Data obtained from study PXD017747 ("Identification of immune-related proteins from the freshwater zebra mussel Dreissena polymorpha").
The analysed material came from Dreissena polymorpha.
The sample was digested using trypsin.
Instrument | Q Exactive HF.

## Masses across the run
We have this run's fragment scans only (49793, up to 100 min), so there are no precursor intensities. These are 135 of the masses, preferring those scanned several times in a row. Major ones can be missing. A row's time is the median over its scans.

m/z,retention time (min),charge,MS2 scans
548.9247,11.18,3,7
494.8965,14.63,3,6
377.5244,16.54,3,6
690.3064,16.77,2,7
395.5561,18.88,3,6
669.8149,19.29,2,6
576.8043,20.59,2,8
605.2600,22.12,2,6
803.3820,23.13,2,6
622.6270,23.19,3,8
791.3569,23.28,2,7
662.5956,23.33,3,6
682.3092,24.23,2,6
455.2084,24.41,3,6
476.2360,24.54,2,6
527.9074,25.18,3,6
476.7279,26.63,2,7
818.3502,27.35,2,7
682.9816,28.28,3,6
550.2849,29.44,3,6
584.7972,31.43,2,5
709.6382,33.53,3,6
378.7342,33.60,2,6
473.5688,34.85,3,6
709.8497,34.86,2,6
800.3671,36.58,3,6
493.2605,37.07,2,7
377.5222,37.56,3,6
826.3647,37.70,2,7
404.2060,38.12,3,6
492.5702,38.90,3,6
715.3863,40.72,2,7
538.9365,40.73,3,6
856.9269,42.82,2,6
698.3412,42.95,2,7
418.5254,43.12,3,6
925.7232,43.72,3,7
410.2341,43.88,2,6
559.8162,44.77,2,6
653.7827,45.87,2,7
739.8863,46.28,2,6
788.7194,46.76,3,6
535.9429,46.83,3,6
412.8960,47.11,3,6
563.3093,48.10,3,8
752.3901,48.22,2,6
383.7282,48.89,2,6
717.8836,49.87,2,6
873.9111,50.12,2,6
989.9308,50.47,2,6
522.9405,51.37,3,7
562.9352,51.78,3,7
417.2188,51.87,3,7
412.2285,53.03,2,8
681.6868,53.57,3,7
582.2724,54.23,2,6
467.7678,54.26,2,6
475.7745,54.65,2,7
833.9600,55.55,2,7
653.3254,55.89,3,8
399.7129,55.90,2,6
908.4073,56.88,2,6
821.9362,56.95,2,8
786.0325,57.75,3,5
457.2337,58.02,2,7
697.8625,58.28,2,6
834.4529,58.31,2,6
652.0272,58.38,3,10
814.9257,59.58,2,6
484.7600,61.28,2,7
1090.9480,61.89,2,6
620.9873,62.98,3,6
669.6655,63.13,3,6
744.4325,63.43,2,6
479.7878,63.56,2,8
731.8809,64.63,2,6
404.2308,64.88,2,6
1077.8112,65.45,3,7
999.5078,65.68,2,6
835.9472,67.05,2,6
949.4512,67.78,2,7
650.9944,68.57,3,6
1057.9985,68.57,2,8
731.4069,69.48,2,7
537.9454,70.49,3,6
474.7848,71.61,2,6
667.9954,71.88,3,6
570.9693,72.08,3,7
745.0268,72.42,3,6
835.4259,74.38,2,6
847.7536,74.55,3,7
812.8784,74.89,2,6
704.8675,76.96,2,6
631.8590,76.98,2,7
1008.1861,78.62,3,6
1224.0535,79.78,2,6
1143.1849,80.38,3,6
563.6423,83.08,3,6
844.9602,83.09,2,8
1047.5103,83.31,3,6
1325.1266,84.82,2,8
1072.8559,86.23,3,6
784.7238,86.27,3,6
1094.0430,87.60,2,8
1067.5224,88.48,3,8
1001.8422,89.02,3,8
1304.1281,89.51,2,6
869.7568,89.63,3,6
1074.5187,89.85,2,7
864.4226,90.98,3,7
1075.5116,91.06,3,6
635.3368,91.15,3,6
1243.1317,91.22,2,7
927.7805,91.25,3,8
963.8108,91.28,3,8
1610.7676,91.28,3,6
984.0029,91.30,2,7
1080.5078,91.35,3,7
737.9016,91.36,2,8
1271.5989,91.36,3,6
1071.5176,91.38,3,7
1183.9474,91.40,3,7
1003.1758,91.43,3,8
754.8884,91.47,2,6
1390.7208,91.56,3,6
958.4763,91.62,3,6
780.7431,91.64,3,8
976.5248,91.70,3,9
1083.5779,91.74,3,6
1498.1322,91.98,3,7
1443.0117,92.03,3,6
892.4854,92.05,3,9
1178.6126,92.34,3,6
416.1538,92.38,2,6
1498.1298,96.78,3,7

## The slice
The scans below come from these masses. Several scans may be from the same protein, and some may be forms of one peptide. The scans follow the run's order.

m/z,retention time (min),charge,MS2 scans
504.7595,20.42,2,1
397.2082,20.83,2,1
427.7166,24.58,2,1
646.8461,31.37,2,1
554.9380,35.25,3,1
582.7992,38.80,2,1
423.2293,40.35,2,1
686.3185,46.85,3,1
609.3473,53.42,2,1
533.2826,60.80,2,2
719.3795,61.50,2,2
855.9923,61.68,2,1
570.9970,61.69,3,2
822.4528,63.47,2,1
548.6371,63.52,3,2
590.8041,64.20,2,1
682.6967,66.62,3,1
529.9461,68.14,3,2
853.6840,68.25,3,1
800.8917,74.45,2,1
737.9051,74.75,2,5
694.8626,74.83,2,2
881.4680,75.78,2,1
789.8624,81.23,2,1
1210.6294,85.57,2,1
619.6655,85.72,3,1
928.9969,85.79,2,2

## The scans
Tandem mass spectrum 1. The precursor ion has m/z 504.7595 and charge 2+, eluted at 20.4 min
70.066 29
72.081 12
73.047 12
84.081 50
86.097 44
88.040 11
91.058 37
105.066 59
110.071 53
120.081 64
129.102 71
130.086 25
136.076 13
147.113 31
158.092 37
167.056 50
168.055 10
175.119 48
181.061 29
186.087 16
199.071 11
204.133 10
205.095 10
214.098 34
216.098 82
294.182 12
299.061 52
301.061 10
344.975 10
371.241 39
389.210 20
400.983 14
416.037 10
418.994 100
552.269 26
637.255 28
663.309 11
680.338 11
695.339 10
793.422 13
Candidates, best first: {"SQIQYGQGK": "99%"}
Source protein: VWFD domain-containing protein (DPMN_085264, A0A9D3YFR2)
Ions assigned:
b2: 216.098
y1-H2O: 129.102
immonium K-NH3: 84.081
immonium L/I: 86.097
y1: 147.113
y5: 552.269
y1-NH3: 130.086
y4: 389.210
y7: 793.422
immonium Y: 136.076
y6: 680.338
y6-NH3: 663.309
b2-NH3: 199.071
y2: 204.133

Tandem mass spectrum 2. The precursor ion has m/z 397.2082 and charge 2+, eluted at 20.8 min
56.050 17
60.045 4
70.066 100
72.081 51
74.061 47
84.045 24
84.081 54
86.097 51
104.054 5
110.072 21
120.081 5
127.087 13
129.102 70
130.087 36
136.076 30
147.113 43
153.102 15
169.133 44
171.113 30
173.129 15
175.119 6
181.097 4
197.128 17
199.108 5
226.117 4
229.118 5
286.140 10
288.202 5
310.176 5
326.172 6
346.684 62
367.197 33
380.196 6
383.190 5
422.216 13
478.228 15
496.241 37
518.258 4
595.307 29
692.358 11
Candidates, best first: {"TPVEGYK": "99%"}
Source protein: VWFD domain-containing protein (DPMN_085264, A0A9D3YFR2)
Ions assigned:
immonium P: 70.066
y1-H2O: 129.102
y6²⁺: 346.684
immonium K-NH3: 84.081
immonium V: 72.081
a1: 74.061
internal-PV-CO: 169.133
y1: 147.113
y4: 496.241
y1-NH3: 130.087
y3: 367.197
a2: 171.113
immonium Y: 136.076
y5: 595.307
immonium E-H2O: 84.045
internal-PV: 197.128
y4-H2O: 478.228
y6: 692.358
internal-VEG: 286.140
internal-PVE: 326.172
b2: 199.108
y2: 310.176
internal-VE: 229.118
internal-PVEG: 383.190
b2-H2O: 181.097

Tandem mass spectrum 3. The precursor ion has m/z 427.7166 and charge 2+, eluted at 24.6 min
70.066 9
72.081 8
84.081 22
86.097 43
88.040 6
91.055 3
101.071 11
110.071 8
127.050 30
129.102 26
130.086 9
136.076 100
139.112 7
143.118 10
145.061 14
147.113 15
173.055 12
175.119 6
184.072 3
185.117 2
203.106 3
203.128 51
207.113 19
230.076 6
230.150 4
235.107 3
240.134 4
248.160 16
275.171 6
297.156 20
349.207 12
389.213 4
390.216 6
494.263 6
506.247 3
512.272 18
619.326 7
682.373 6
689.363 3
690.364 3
Candidates, best first: {"GDGLYTTK": "99%"}
Source protein: Uncharacterized protein (DPMN_031694, A0A9D4RJK0)
Ions assigned:
immonium Y: 136.076
immonium L/I: 86.097
y1-H2O: 129.102
immonium K-NH3: 84.081
y4: 512.272
y2: 248.160
y1: 147.113
a2: 145.061
y3: 349.207
b2: 173.055
y1-NH3: 130.086
y4-H2O: 494.263
y6: 682.373
b3: 230.076
immonium D: 88.040
y2-H2O: 230.150

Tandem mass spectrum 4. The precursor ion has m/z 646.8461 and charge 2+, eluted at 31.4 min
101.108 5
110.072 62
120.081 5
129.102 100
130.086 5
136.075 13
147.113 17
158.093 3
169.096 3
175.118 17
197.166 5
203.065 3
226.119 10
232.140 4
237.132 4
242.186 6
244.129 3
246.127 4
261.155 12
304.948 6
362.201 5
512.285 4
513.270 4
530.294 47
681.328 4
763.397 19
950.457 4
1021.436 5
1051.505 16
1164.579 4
Candidates, best first: {"KLTGTFDPATNK": "99%"}
Source protein: VWFD domain-containing protein (DPMN_085264, A0A9D3YFR2)
Ions assigned:
y1-H2O: 129.102
y5: 530.294
b7: 763.397
y1: 147.113
y10: 1051.505
y2: 261.155
b2: 242.186
y3: 362.201
y1-NH3: 130.086
a1: 101.108
immonium F: 120.081
y5-NH3: 513.270
y9: 950.457
y5-H2O: 512.285
y11: 1164.579
y2-NH3: 244.129

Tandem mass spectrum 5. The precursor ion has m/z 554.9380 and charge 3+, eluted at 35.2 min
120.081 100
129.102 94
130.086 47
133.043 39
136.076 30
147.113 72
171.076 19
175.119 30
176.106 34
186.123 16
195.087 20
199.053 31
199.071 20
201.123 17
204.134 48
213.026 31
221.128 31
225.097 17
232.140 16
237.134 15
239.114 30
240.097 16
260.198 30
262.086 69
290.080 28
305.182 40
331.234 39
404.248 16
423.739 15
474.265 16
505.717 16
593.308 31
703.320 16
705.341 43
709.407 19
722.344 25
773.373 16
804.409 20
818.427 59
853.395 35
Candidates, best first: {"FTHTFSHVDADVTGK selected as M+1": "90%"}
Source protein: Uncharacterized protein (DPMN_031694, A0A9D4RJK0)
Ions assigned:
immonium F: 120.081
y1-H2O: 129.102
y1: 147.113
y2: 204.134
y1-NH3: 130.086
y7: 705.341
y3: 305.182
a2: 221.128
y8: 804.409
y4: 404.248
b6-H2O: 703.320
y2-H2O: 186.123

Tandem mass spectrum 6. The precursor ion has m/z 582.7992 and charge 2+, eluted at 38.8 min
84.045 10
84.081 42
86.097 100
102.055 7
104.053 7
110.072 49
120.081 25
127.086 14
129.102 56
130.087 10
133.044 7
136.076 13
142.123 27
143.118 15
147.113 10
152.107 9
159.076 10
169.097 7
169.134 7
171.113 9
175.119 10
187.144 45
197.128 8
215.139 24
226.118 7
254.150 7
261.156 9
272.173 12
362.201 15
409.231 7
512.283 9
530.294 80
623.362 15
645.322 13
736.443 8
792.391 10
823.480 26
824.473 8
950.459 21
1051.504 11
Relative to scan 4, the neutral mass is about 128.09 Da lighter. Recurring here: scan 4's y1, y2, y3, y5, y9 and y10.
Candidates, best first: {"LTGTFDPATNK": "99%"}
Source protein: VWFD domain-containing protein (DPMN_085264, A0A9D3YFR2)
Ions assigned:
immonium L/I: 86.097
y5: 530.294
y1-H2O: 129.102
a2: 187.144
immonium K-NH3: 84.081
immonium F: 120.081
b2: 215.139
y9: 950.459
y3: 362.201
y6: 645.322
y10: 1051.504
y7: 792.391
internal-TG: 159.076
y1: 147.113
y1-NH3: 130.087
y2: 261.156
y5-H2O: 512.283
b2-H2O: 197.128
internal-PA: 169.097
b3-H2O: 254.150

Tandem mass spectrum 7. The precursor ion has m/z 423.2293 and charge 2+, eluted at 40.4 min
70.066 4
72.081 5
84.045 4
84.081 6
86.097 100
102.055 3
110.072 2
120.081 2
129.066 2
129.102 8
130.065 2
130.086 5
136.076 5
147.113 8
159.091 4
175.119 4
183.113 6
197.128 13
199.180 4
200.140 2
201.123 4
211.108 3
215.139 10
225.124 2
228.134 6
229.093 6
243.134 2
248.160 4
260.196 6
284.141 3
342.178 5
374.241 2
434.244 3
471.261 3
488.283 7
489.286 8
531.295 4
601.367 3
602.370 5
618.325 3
Candidates, best first: {"LNSPWTK": "98%"}
Source protein: VWFD domain-containing protein (DPMN_085264, A0A9D3YFR2)
Ions assigned:
immonium L/I: 86.097
y1: 147.113
y1-H2O: 129.102
immonium K-NH3: 84.081
b2: 228.134
y1-NH3: 130.086
y2: 248.160
immonium P: 70.066
y4: 531.295
immonium W: 159.091
y5: 618.325
internal-PW: 284.141
y3: 434.244
b2-NH3: 211.108
a2: 200.140

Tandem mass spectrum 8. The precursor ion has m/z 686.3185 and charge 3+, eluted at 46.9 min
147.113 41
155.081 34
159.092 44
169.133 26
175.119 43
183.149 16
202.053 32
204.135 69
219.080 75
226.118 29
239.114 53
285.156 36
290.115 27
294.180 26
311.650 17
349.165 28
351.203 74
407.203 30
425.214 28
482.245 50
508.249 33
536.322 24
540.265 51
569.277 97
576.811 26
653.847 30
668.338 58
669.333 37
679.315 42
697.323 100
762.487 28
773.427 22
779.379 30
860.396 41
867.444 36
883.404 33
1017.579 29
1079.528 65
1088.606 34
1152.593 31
Candidates, best first: {"HTSVTNGYESNAQVSMFGK": "99%"}
Source protein: VWFD domain-containing protein (DPMN_085264, A0A9D3YFR2)
Ions assigned:
b7: 697.323
y5: 569.277
internal-SM: 219.080
y3: 351.203
y2: 204.135
y6: 668.338
b2: 239.114
y4: 482.245
b7-H2O: 679.315
b8: 860.396
y1: 147.113
a7: 669.333
y8: 867.444
b5-H2O: 508.249
b4-H2O: 407.203
y7-NH3: 779.379
b4: 425.214
b7²⁺: 349.165
b6-H2O²⁺: 311.650

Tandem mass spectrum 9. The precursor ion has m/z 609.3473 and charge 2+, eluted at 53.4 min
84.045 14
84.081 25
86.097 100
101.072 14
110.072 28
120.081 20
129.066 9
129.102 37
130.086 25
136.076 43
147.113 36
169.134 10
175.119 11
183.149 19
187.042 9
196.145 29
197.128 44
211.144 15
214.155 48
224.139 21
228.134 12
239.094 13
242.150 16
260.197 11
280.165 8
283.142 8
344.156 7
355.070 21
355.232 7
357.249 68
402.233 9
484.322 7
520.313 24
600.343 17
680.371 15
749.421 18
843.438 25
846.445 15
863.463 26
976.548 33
Candidates, best first: {"QLLNTQYPIK": "99%"}
Source protein: Uncharacterized protein (DPMN_031694, A0A9D4RJK0)
Ions assigned:
immonium L/I: 86.097
y3: 357.249
a2: 214.155
immonium Y: 136.076
y1-H2O: 129.102
y1: 147.113
y8: 976.548
y7: 863.463
y1-NH3: 130.086
b7-H2O: 843.438
immonium K-NH3: 84.081
y4: 520.313
b2-H2O: 224.139
internal-PI-CO: 183.149
y6: 749.421
parent-H2O²⁺: 600.343
b2: 242.150
b6-H2O: 680.371
internal-PI: 211.144
immonium Q-NH3: 84.045
a1: 101.072
internal-LN: 228.134
y2: 260.197
b3: 355.232
internal-NTQ: 344.156

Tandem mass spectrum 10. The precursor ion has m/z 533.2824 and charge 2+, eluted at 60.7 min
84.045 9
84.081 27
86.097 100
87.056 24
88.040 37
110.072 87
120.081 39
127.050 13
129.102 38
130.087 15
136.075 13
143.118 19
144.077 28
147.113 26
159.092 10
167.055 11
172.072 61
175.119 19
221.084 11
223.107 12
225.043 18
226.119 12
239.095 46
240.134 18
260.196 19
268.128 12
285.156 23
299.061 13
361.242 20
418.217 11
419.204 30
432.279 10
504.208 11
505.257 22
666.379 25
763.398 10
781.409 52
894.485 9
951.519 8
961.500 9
Candidates, best first: {"NGLDSFATLK": "99%"}
Source protein: VWFD domain-containing protein (DPMN_085264, A0A9D3YFR2)
Ions assigned:
immonium L/I: 86.097
b2: 172.072
y7: 781.409
immonium F: 120.081
y1-H2O: 129.102
immonium D: 88.040
a2: 144.077
immonium K-NH3: 84.081
y1: 147.113
y6: 666.379
a1: 87.056
b3: 285.156
y3: 361.242
y2: 260.196
y1-NH3: 130.087
b3-NH3: 268.128
y4: 432.279
y7-H2O: 763.398
y8: 894.485
y9: 951.519

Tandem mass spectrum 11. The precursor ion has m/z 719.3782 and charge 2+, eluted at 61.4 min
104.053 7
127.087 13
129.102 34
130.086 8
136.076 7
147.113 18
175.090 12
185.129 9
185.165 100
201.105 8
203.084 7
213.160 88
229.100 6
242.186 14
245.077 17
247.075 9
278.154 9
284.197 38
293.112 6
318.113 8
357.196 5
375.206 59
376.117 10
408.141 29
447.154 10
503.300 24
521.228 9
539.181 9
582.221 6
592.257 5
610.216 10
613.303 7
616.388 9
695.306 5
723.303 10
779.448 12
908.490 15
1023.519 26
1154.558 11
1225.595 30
Candidates, best first: {"VLAMDEYMKPIK": "75%"}
Ions assigned:
a2: 185.165
b2: 213.160
b3: 284.197
y1-H2O: 129.102
y10: 1225.595
internal-DEY: 408.141
y8: 1023.519
y1: 147.113
internal-DE: 245.077
y7: 908.490
y2-H2O: 242.186
internal-AM-CO: 175.090
y6: 779.448
y9: 1154.558
internal-MDE: 376.117
internal-AMDE: 447.154
internal-MDEY: 539.181
internal-MD: 247.075
y5: 616.388
internal-LA: 185.129
internal-AMD: 318.113
y1-NH3: 130.086
internal-AM: 203.084
y10²⁺: 613.303
immonium M: 104.053
immonium Y: 136.076
internal-EY: 293.112
internal-MKP: 357.196

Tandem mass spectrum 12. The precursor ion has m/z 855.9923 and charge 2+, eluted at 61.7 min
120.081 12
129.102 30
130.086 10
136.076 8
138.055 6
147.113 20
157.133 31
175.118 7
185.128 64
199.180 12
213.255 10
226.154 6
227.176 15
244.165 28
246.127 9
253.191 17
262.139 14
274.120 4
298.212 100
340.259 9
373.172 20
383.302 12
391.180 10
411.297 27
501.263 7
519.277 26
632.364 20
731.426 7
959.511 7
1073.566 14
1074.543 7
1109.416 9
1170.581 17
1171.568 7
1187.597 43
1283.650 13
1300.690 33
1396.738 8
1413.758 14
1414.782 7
Candidates, best first: {"ALLLLNNNNVLKEDK": "75%"}
Ions assigned:
b3: 298.212
b2: 185.128
y10: 1187.597
y11: 1300.690
a2: 157.133
y1-H2O: 129.102
b4: 411.297
y4: 519.277
y1: 147.113
y5: 632.364
y3-H2O: 373.172
y10-NH3: 1170.581
internal-LL: 227.176
y2: 262.139
y12: 1413.758
y9: 1073.566
y11-NH3: 1283.650
a4: 383.302
internal-LL-CO: 199.180
y3: 391.180
y1-NH3: 130.086
internal-LLL: 340.259
y12-NH3: 1396.738
y8: 959.511
y4-H2O: 501.263
y6: 731.426

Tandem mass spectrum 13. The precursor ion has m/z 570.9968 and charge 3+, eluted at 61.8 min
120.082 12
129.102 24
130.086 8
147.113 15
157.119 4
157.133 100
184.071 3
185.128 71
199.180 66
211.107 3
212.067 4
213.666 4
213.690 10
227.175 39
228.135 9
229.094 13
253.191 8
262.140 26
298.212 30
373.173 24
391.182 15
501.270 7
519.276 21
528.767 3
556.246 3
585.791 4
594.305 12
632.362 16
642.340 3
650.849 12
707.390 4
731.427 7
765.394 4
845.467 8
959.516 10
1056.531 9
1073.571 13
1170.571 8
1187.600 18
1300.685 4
Candidates, best first: {"ALLLLNNNNVLKEDK": "75%"}
Ions assigned:
a2: 157.133
b2: 185.128
internal-LL-CO: 199.180
internal-LL: 227.175
b3: 298.212
y2: 262.140
y3-H2O: 373.173
y1-H2O: 129.102
y4: 519.276
y10: 1187.600
y5: 632.362
y1: 147.113
y3: 391.182
internal-NN: 229.094
y11²⁺: 650.849
y10²⁺: 594.305
y8: 959.516
internal-LN: 228.135
y9-NH3: 1056.531
y10-NH3: 1170.571
y7: 845.467
y1-NH3: 130.086
y6: 731.427
y4-H2O: 501.270
y11: 1300.685
y12²⁺: 707.390
y10-NH3²⁺: 585.791
y9-NH3²⁺: 528.767
y11-NH3²⁺: 642.340

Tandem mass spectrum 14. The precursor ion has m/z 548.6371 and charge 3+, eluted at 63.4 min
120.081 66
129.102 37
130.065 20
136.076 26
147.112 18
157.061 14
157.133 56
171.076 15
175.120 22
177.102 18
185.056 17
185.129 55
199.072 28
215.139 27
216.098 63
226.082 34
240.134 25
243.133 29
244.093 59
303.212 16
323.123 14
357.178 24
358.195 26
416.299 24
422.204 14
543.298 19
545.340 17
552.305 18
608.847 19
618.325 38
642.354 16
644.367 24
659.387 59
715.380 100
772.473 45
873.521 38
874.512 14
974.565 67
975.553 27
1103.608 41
Candidates, best first: {"NELALETTLNEIRK": "99%"}
Source protein: Uncharacterized protein (DPMN_133661, A0A9D4FUR4)
Ions assigned:
y8: 974.565
a2: 216.098
y5: 659.387
b2: 244.093
internal-LA-CO: 157.133
internal-LA: 185.129
y6: 772.473
y9: 1103.608
y7: 873.521
y1-H2O: 129.102
b2-H2O: 226.082
internal-EL: 243.133
internal-TL: 215.139
y11²⁺: 644.367
y3: 416.299
b3: 357.178
y9-H2O²⁺: 543.298
y10²⁺: 608.847
y1: 147.112
y9²⁺: 552.305
y4: 545.340
y2: 303.212
y5-NH3: 642.354

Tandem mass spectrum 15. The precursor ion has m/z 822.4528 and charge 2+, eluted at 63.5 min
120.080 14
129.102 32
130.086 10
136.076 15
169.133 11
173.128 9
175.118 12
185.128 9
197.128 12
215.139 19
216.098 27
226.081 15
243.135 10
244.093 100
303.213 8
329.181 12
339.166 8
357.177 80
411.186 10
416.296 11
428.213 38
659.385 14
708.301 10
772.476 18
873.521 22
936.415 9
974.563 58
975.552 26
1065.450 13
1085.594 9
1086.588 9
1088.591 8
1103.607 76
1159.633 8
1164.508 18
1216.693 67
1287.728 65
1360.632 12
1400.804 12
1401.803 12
Same neutral mass as scan 14, at another charge and at about the same time. Shared peaks include that scan's b3, y2, y3, y5, y6, y7, y8 and y9.
Candidates, best first: {"NELALETTLNEIRK": "99%"}
Source protein: Uncharacterized protein (DPMN_133661, A0A9D4FUR4)
Ions assigned:
b2: 244.093
b3: 357.177
y9: 1103.607
y10: 1216.693
y11: 1287.728
y8: 974.563
b4: 428.213
y1-H2O: 129.102
a2: 216.098
y7: 873.521
internal-TL: 215.139
y6: 772.476
b2-H2O: 226.081
y5: 659.385
y12+i: 1401.803
internal-TL-H2O: 197.128
y12: 1400.804
a3: 329.181
y3: 416.296
b4-NH3: 411.186
y1-NH3: 130.086
internal-EL: 243.135
internal-LA: 185.128
y9-NH3: 1086.588
y9-H2O: 1085.594
y2: 303.213
b3-H2O: 339.166

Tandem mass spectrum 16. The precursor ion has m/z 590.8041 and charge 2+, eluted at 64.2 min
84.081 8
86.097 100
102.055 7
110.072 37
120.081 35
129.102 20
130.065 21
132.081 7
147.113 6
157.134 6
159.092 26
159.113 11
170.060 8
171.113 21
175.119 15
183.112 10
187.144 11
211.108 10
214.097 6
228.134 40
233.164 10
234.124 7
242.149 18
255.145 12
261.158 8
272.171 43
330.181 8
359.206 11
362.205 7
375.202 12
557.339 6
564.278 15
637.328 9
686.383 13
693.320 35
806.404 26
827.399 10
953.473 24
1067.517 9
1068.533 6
Candidates, best first: {"INFIEYEPR": "99%"}
Source protein: Uncharacterized protein (DPMN_031694, A0A9D4RJK0)
Ions assigned:
immonium L/I: 86.097
y2: 272.171
b2: 228.134
immonium F: 120.081
y5: 693.320
y6: 806.404
y7: 953.473
y1: 175.119
y4: 564.278
y2-NH3: 255.145
b3: 375.202
b2-NH3: 211.108
internal-FI-CO: 233.164
y8: 1067.517
internal-FI: 261.158
immonium E: 102.055

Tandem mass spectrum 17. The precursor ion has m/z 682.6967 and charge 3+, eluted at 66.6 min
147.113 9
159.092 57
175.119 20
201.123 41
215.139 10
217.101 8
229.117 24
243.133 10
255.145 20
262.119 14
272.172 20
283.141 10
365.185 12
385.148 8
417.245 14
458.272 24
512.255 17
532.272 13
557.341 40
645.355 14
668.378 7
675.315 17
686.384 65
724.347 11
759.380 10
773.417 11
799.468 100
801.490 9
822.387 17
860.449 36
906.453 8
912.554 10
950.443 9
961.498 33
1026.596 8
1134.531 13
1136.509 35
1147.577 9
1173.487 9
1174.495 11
Candidates, best first: {"FNGKPTNFNNIIEVSVPR": "99%"}
Source protein: VWFD domain-containing protein (DPMN_085264, A0A9D3YFR2)
Ions assigned:
y7: 799.468
y6: 686.384
internal-EV-CO: 201.123
y5: 557.341
y4: 458.272
internal-EV: 229.117
y1: 175.119
y2: 272.172
y2-NH3: 255.145
b2: 262.119
b10: 1134.531
b7: 759.380
y8: 912.554
internal-IE: 243.133
internal-IE-CO: 215.139
b8: 906.453
y9: 1026.596
y6-H2O: 668.378

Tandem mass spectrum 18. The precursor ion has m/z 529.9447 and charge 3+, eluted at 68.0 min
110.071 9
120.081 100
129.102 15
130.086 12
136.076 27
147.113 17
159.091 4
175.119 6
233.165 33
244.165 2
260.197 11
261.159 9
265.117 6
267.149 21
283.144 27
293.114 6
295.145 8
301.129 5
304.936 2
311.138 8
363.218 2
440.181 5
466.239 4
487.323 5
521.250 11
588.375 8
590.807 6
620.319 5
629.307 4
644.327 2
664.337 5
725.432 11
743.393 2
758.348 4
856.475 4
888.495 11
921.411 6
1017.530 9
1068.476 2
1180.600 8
Candidates, best first: {"IFFYEYHTNILK": "99%"}
Source protein: Uncharacterized protein (DPMN_031694, A0A9D4RJK0)
Ions assigned:
immonium F: 120.081
a2: 233.165
immonium Y: 136.076
internal-FY-CO: 283.144
internal-FF-CO: 267.149
y1: 147.113
y1-H2O: 129.102
y1-NH3: 130.086
y2: 260.197
y6: 725.432
y7: 888.495
b2: 261.159
immonium H: 110.071
y8: 1017.530
internal-FY: 311.138
y9: 1180.600
y5: 588.375
internal-FF: 295.145
y9²⁺: 590.807
internal-YE: 293.114
internal-YE-CO: 265.117
y4: 487.323
internal-YH: 301.129
internal-FYE: 440.181
y10²⁺: 664.337
internal-HTNI: 466.239
y4²⁺: 244.165
y6²⁺: 363.218

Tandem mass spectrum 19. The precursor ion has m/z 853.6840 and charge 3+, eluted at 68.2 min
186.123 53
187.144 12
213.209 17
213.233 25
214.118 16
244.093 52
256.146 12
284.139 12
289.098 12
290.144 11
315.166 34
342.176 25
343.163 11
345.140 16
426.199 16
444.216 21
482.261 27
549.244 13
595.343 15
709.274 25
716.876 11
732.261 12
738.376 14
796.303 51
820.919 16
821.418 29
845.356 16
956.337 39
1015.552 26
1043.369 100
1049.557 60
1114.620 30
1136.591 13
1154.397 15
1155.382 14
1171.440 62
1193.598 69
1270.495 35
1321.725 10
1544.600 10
Candidates, best first: no peptide assigned

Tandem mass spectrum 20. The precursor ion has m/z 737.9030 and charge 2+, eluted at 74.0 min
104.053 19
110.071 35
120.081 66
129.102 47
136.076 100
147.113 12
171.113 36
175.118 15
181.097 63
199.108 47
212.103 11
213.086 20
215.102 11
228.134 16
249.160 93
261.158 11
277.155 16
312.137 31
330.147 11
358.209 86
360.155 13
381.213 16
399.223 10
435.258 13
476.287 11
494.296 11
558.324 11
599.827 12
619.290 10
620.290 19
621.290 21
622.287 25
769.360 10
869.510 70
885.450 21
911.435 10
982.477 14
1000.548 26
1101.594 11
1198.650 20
Candidates, best first: {"YIPTMPTISIPNK": "99%"}
Source protein: VWFD domain-containing protein (DPMN_085264, A0A9D3YFR2)
Ions assigned:
immonium Y: 136.076
a2: 249.160
y3: 358.209
y8: 869.510
internal-PT-H2O: 181.097
y1-H2O: 129.102
internal-PT: 199.108
internal-PT-CO: 171.113
internal-PTM-H2O: 312.137
y9: 1000.548
y11: 1198.650
immonium M: 104.053
b2: 277.155
y8²⁺: 435.258
y11²⁺: 599.827
y1: 147.113
internal-PTM: 330.147
internal-PN: 212.103
y2: 261.158
y10: 1101.594
y5: 558.324
internal-PTIS: 399.223

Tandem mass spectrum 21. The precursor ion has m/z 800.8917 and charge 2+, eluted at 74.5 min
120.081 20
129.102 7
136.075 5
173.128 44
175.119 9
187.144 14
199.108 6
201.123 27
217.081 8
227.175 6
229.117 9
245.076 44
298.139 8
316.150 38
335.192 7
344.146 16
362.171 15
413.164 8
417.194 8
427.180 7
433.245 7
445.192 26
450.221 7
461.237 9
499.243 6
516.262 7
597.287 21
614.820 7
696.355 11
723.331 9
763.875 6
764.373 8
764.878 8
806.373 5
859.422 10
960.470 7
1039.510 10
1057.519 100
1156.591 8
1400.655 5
Candidates, best first: {"SLDEVPTYVFDTSK": "99%"}
Source protein: VWFD domain-containing protein (DPMN_085264, A0A9D3YFR2)
Ions assigned:
y9: 1057.519
a2: 173.128
internal-DE: 245.076
b3: 316.150
b2: 201.123
b4: 445.192
y5: 597.287
immonium F: 120.081
internal-DEV: 344.146
internal-PTY: 362.171
y6: 696.355
y9-H2O: 1039.510
y7: 859.422
internal-PTYVFD: 723.331
internal-VPTY: 461.237
internal-LD: 229.117
internal-DT: 217.081
y10: 1156.591
b3-H2O: 298.139
y3: 335.192
y4: 450.221
b4-H2O: 427.180
y1-H2O: 129.102
y8: 960.470
internal-PT: 199.108
immonium Y: 136.075
y12: 1400.655

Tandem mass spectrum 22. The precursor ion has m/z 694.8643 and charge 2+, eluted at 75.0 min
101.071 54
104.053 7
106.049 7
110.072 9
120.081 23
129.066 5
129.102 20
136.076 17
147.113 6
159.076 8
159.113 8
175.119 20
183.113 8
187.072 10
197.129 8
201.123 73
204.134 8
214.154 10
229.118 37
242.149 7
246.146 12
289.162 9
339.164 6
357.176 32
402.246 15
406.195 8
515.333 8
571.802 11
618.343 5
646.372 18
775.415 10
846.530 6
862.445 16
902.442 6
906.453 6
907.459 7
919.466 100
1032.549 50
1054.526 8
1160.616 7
Candidates, best first: {"DLQIGSEMILNR": "99%"}
Source protein: VWFD domain-containing protein (DPMN_085264, A0A9D3YFR2)
Ions assigned:
y8: 919.466
a2: 201.123
immonium Q: 101.071
y9: 1032.549
b2: 229.118
b3: 357.176
y1: 175.119
y5: 646.372
y7: 862.445
y3: 402.246
y10-H2O²⁺: 571.802
internal-LQ-CO: 214.154
y6: 775.415
y2: 289.162
y4: 515.333
y10: 1160.616
internal-LQ: 242.149
immonium M: 104.053
b3-H2O: 339.164
y8-NH3: 902.442

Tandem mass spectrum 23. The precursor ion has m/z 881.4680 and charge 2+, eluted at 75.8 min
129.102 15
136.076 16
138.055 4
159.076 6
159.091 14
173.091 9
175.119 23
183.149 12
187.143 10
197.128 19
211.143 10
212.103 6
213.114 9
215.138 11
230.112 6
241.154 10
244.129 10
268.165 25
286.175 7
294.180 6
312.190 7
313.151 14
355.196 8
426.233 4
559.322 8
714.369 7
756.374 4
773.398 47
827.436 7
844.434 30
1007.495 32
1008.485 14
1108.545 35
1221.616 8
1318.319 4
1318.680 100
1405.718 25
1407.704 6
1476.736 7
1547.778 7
Candidates, best first: {"ITAASPLTYAPIAMGER": "99%"}
Source protein: Uncharacterized protein (DPMN_031694, A0A9D4RJK0)
Ions assigned:
y12: 1318.680
y7: 773.398
y10: 1108.545
y9: 1007.495
y8: 844.434
b3-H2O: 268.165
y13: 1405.718
y1: 175.119
b2-H2O: 197.128
immonium Y: 136.076
internal-PL-CO: 183.149
b2: 215.138
internal-TAA: 244.129
internal-PL: 211.143
a2: 187.143
internal-TA: 173.091
y11: 1221.616
internal-PLT: 312.190
y15: 1547.778
b3: 286.175
y14: 1476.736
internal-PLT-H2O: 294.180
internal-AS: 159.076
internal-AAS: 230.112
internal-AAS-H2O: 212.103
b5-H2O: 426.233
y7-NH3: 756.374

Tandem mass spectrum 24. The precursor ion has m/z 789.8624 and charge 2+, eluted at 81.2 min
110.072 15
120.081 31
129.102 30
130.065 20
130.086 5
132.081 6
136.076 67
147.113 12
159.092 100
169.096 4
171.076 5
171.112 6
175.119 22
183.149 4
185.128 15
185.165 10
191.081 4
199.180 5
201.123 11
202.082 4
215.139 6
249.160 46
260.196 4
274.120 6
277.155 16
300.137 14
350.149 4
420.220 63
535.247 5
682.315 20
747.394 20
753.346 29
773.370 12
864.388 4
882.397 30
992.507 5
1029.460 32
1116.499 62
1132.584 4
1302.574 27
Candidates, best first: {"LYWSFEAFDGTSR": "99%"}
Source protein: Uncharacterized protein (DPMN_031694, A0A9D4RJK0)
Ions assigned:
immonium W: 159.092
immonium Y: 136.076
y4: 420.220
y10: 1116.499
a2: 249.160
y9: 1029.460
immonium F: 120.081
y8: 882.397
y7: 753.346
y11: 1302.574
y1: 175.119
y6: 682.315
b2: 277.155
internal-WS: 274.120
y5: 535.247
y8-H2O: 864.388
internal-YW: 350.149

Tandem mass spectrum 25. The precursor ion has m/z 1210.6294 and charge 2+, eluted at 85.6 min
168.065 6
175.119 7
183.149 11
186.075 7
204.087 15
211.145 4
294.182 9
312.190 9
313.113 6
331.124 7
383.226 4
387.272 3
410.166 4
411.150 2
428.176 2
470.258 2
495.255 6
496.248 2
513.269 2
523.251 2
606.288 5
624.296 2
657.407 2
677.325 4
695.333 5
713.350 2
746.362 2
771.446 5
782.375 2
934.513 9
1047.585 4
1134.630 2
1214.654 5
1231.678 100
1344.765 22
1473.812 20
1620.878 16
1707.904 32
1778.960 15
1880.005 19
Candidates, best first: {"ESNPITASFELPSLYNGNVVLR": "99%"}
Source protein: VWFD domain-containing protein (DPMN_085264, A0A9D3YFR2)
Ions assigned:
y11: 1231.678
y15: 1707.904
y12: 1344.765
y13: 1473.812
y17: 1880.005
y14: 1620.878
y16: 1778.960
internal-PI-CO: 183.149
internal-PIT-H2O: 294.182
y8: 934.513
internal-PIT: 312.190
b3: 331.124
y1: 175.119
b3-H2O: 313.113
y7: 771.446
y11-NH3: 1214.654
b7-H2O: 695.333
b4-H2O: 410.166
y9: 1047.585
internal-PI: 211.145
internal-PITA: 383.226
y3: 387.272
b5-H2O: 523.251
b4-NH3: 411.150
b7: 713.350
b8-H2O: 782.375
b4: 428.176
y6: 657.407
y10: 1134.630
b6-H2O: 624.296

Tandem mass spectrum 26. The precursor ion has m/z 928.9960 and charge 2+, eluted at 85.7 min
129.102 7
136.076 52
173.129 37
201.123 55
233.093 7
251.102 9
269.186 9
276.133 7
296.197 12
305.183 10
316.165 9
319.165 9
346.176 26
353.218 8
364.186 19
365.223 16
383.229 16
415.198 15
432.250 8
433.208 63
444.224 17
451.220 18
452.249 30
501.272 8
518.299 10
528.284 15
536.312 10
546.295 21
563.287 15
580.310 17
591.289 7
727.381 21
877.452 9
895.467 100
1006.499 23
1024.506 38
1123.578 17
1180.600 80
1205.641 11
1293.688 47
Candidates, best first: {"SLYSILGVEPAFQFGTK": "99%"}
Source protein: Uncharacterized protein (DPMN_001921, A0A9D4RQR9)
Ions assigned:
y8: 895.467
y11: 1180.600
b4-H2O: 433.208
b2: 201.123
immonium Y: 136.076
y12: 1293.688
y9: 1024.506
a2: 173.129
y4: 452.249
b3-H2O: 346.176
y9-H2O: 1006.499
b5-H2O: 546.295
y6: 727.381
b3: 364.186
b4: 451.220
y10: 1123.578
y5: 580.310
internal-PAFQ: 444.224
y5-NH3: 563.287
y3: 305.183
y8-H2O: 877.452
internal-PAF: 316.165
internal-YS: 251.102
y1-H2O: 129.102
internal-PAFQF: 591.289
internal-YS-H2O: 233.093
internal-FQ: 276.133

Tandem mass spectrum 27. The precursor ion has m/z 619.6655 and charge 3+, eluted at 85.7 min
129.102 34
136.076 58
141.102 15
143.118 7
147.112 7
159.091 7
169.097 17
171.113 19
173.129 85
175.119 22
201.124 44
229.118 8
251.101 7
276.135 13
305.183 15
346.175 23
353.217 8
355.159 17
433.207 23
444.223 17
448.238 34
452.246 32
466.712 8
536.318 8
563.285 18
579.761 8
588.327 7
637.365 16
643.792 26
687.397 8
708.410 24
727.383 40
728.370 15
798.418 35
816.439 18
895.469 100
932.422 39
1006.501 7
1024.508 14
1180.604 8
The same neutral mass as scan 26, at another charge and at about the same time. Recurring here: scan 26's b2, y3, y4, y6, y8, y9 and y11.
Candidates, best first: {"SLYSILGVEPAFQFGTK": "99%"}
Source protein: Uncharacterized protein (DPMN_001921, A0A9D4RQR9)
Ions assigned:
y8: 895.469
a2: 173.129
immonium Y: 136.076
b2: 201.124
y6: 727.383
y7: 798.418
y8²⁺: 448.238
y1-H2O: 129.102
y4: 452.246
b3-H2O: 346.175
b4-H2O: 433.207
internal-LG: 171.113
y5-NH3: 563.285
internal-PAFQ: 444.223
internal-PA: 169.097
internal-PA-CO: 141.102
y3: 305.183
y9: 1024.508
internal-FQ: 276.135
y11: 1180.604
internal-VE: 229.118
internal-YS: 251.101
y9-H2O: 1006.501
internal-LG-CO: 143.118
y1: 147.112

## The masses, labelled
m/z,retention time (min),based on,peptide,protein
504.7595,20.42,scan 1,SQIQYGQGK,VWFD domain-containing protein (A0A9D3YFR2)
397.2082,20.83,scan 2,TPVEGYK,VWFD domain-containing protein (A0A9D3YFR2)
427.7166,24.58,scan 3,GDGLYTTK,Uncharacterized protein (A0A9D4RJK0)
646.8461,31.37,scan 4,KLTGTFDPATNK,VWFD domain-containing protein (A0A9D3YFR2)
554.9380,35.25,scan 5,FTHTFSHVDADVTGK selected as M+1,Uncharacterized protein (A0A9D4RJK0)
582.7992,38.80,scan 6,LTGTFDPATNK,VWFD domain-containing protein (A0A9D3YFR2)
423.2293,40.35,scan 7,LNSPWTK,VWFD domain-containing protein (A0A9D3YFR2)
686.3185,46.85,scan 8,HTSVTNGYESNAQVSMFGK,VWFD domain-containing protein (A0A9D3YFR2)
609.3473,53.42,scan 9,QLLNTQYPIK,Uncharacterized protein (A0A9D4RJK0)
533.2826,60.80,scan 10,NGLDSFATLK,VWFD domain-containing protein (A0A9D3YFR2)
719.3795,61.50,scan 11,VLAMDEYMKPIK (uncertain),-
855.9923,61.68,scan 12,ALLLLNNNNVLKEDK (uncertain),-
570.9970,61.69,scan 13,ALLLLNNNNVLKEDK (uncertain),-
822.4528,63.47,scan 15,NELALETTLNEIRK,Uncharacterized protein (A0A9D4FUR4)
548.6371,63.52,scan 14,NELALETTLNEIRK,Uncharacterized protein (A0A9D4FUR4)
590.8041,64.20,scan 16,INFIEYEPR,Uncharacterized protein (A0A9D4RJK0)
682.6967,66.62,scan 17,FNGKPTNFNNIIEVSVPR,VWFD domain-containing protein (A0A9D3YFR2)
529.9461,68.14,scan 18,IFFYEYHTNILK,Uncharacterized protein (A0A9D4RJK0)
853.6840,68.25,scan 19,unknown,-
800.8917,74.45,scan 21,SLDEVPTYVFDTSK,VWFD domain-containing protein (A0A9D3YFR2)
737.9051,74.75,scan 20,YIPTMPTISIPNK,VWFD domain-containing protein (A0A9D3YFR2)
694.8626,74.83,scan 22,DLQIGSEMILNR,VWFD domain-containing protein (A0A9D3YFR2)
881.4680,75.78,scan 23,ITAASPLTYAPIAMGER,Uncharacterized protein (A0A9D4RJK0)
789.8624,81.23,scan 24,LYWSFEAFDGTSR,Uncharacterized protein (A0A9D4RJK0)
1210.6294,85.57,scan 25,ESNPITASFELPSLYNGNVVLR,VWFD domain-containing protein (A0A9D3YFR2)
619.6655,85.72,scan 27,SLYSILGVEPAFQFGTK,Uncharacterized protein (A0A9D4RQR9)
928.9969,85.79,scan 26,SLYSILGVEPAFQFGTK,Uncharacterized protein (A0A9D4RQR9)

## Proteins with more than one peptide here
- Scans 1, 2, 4, 6, 7, 8, 10, 17, 20, 21, 22 and 25: 12 peptides of VWFD domain-containing protein (DPMN_085264, A0A9D3YFR2). These scans cover residues 347-364, 1077-1083, 1449-1470, 1746-1762, 2152-2160, 2198-2216, 2495-2506, 2608-2619, 3105-3118 and 3122-3134 of its 3303 residues.
- Scans 3, 5, 9, 16, 18, 23 and 24: 7 peptides of Uncharacterized protein (DPMN_031694, A0A9D4RJK0). These scans cover residues 57-88, 225-237, 367-383, 393-402 and 413-424 of its 543 residues.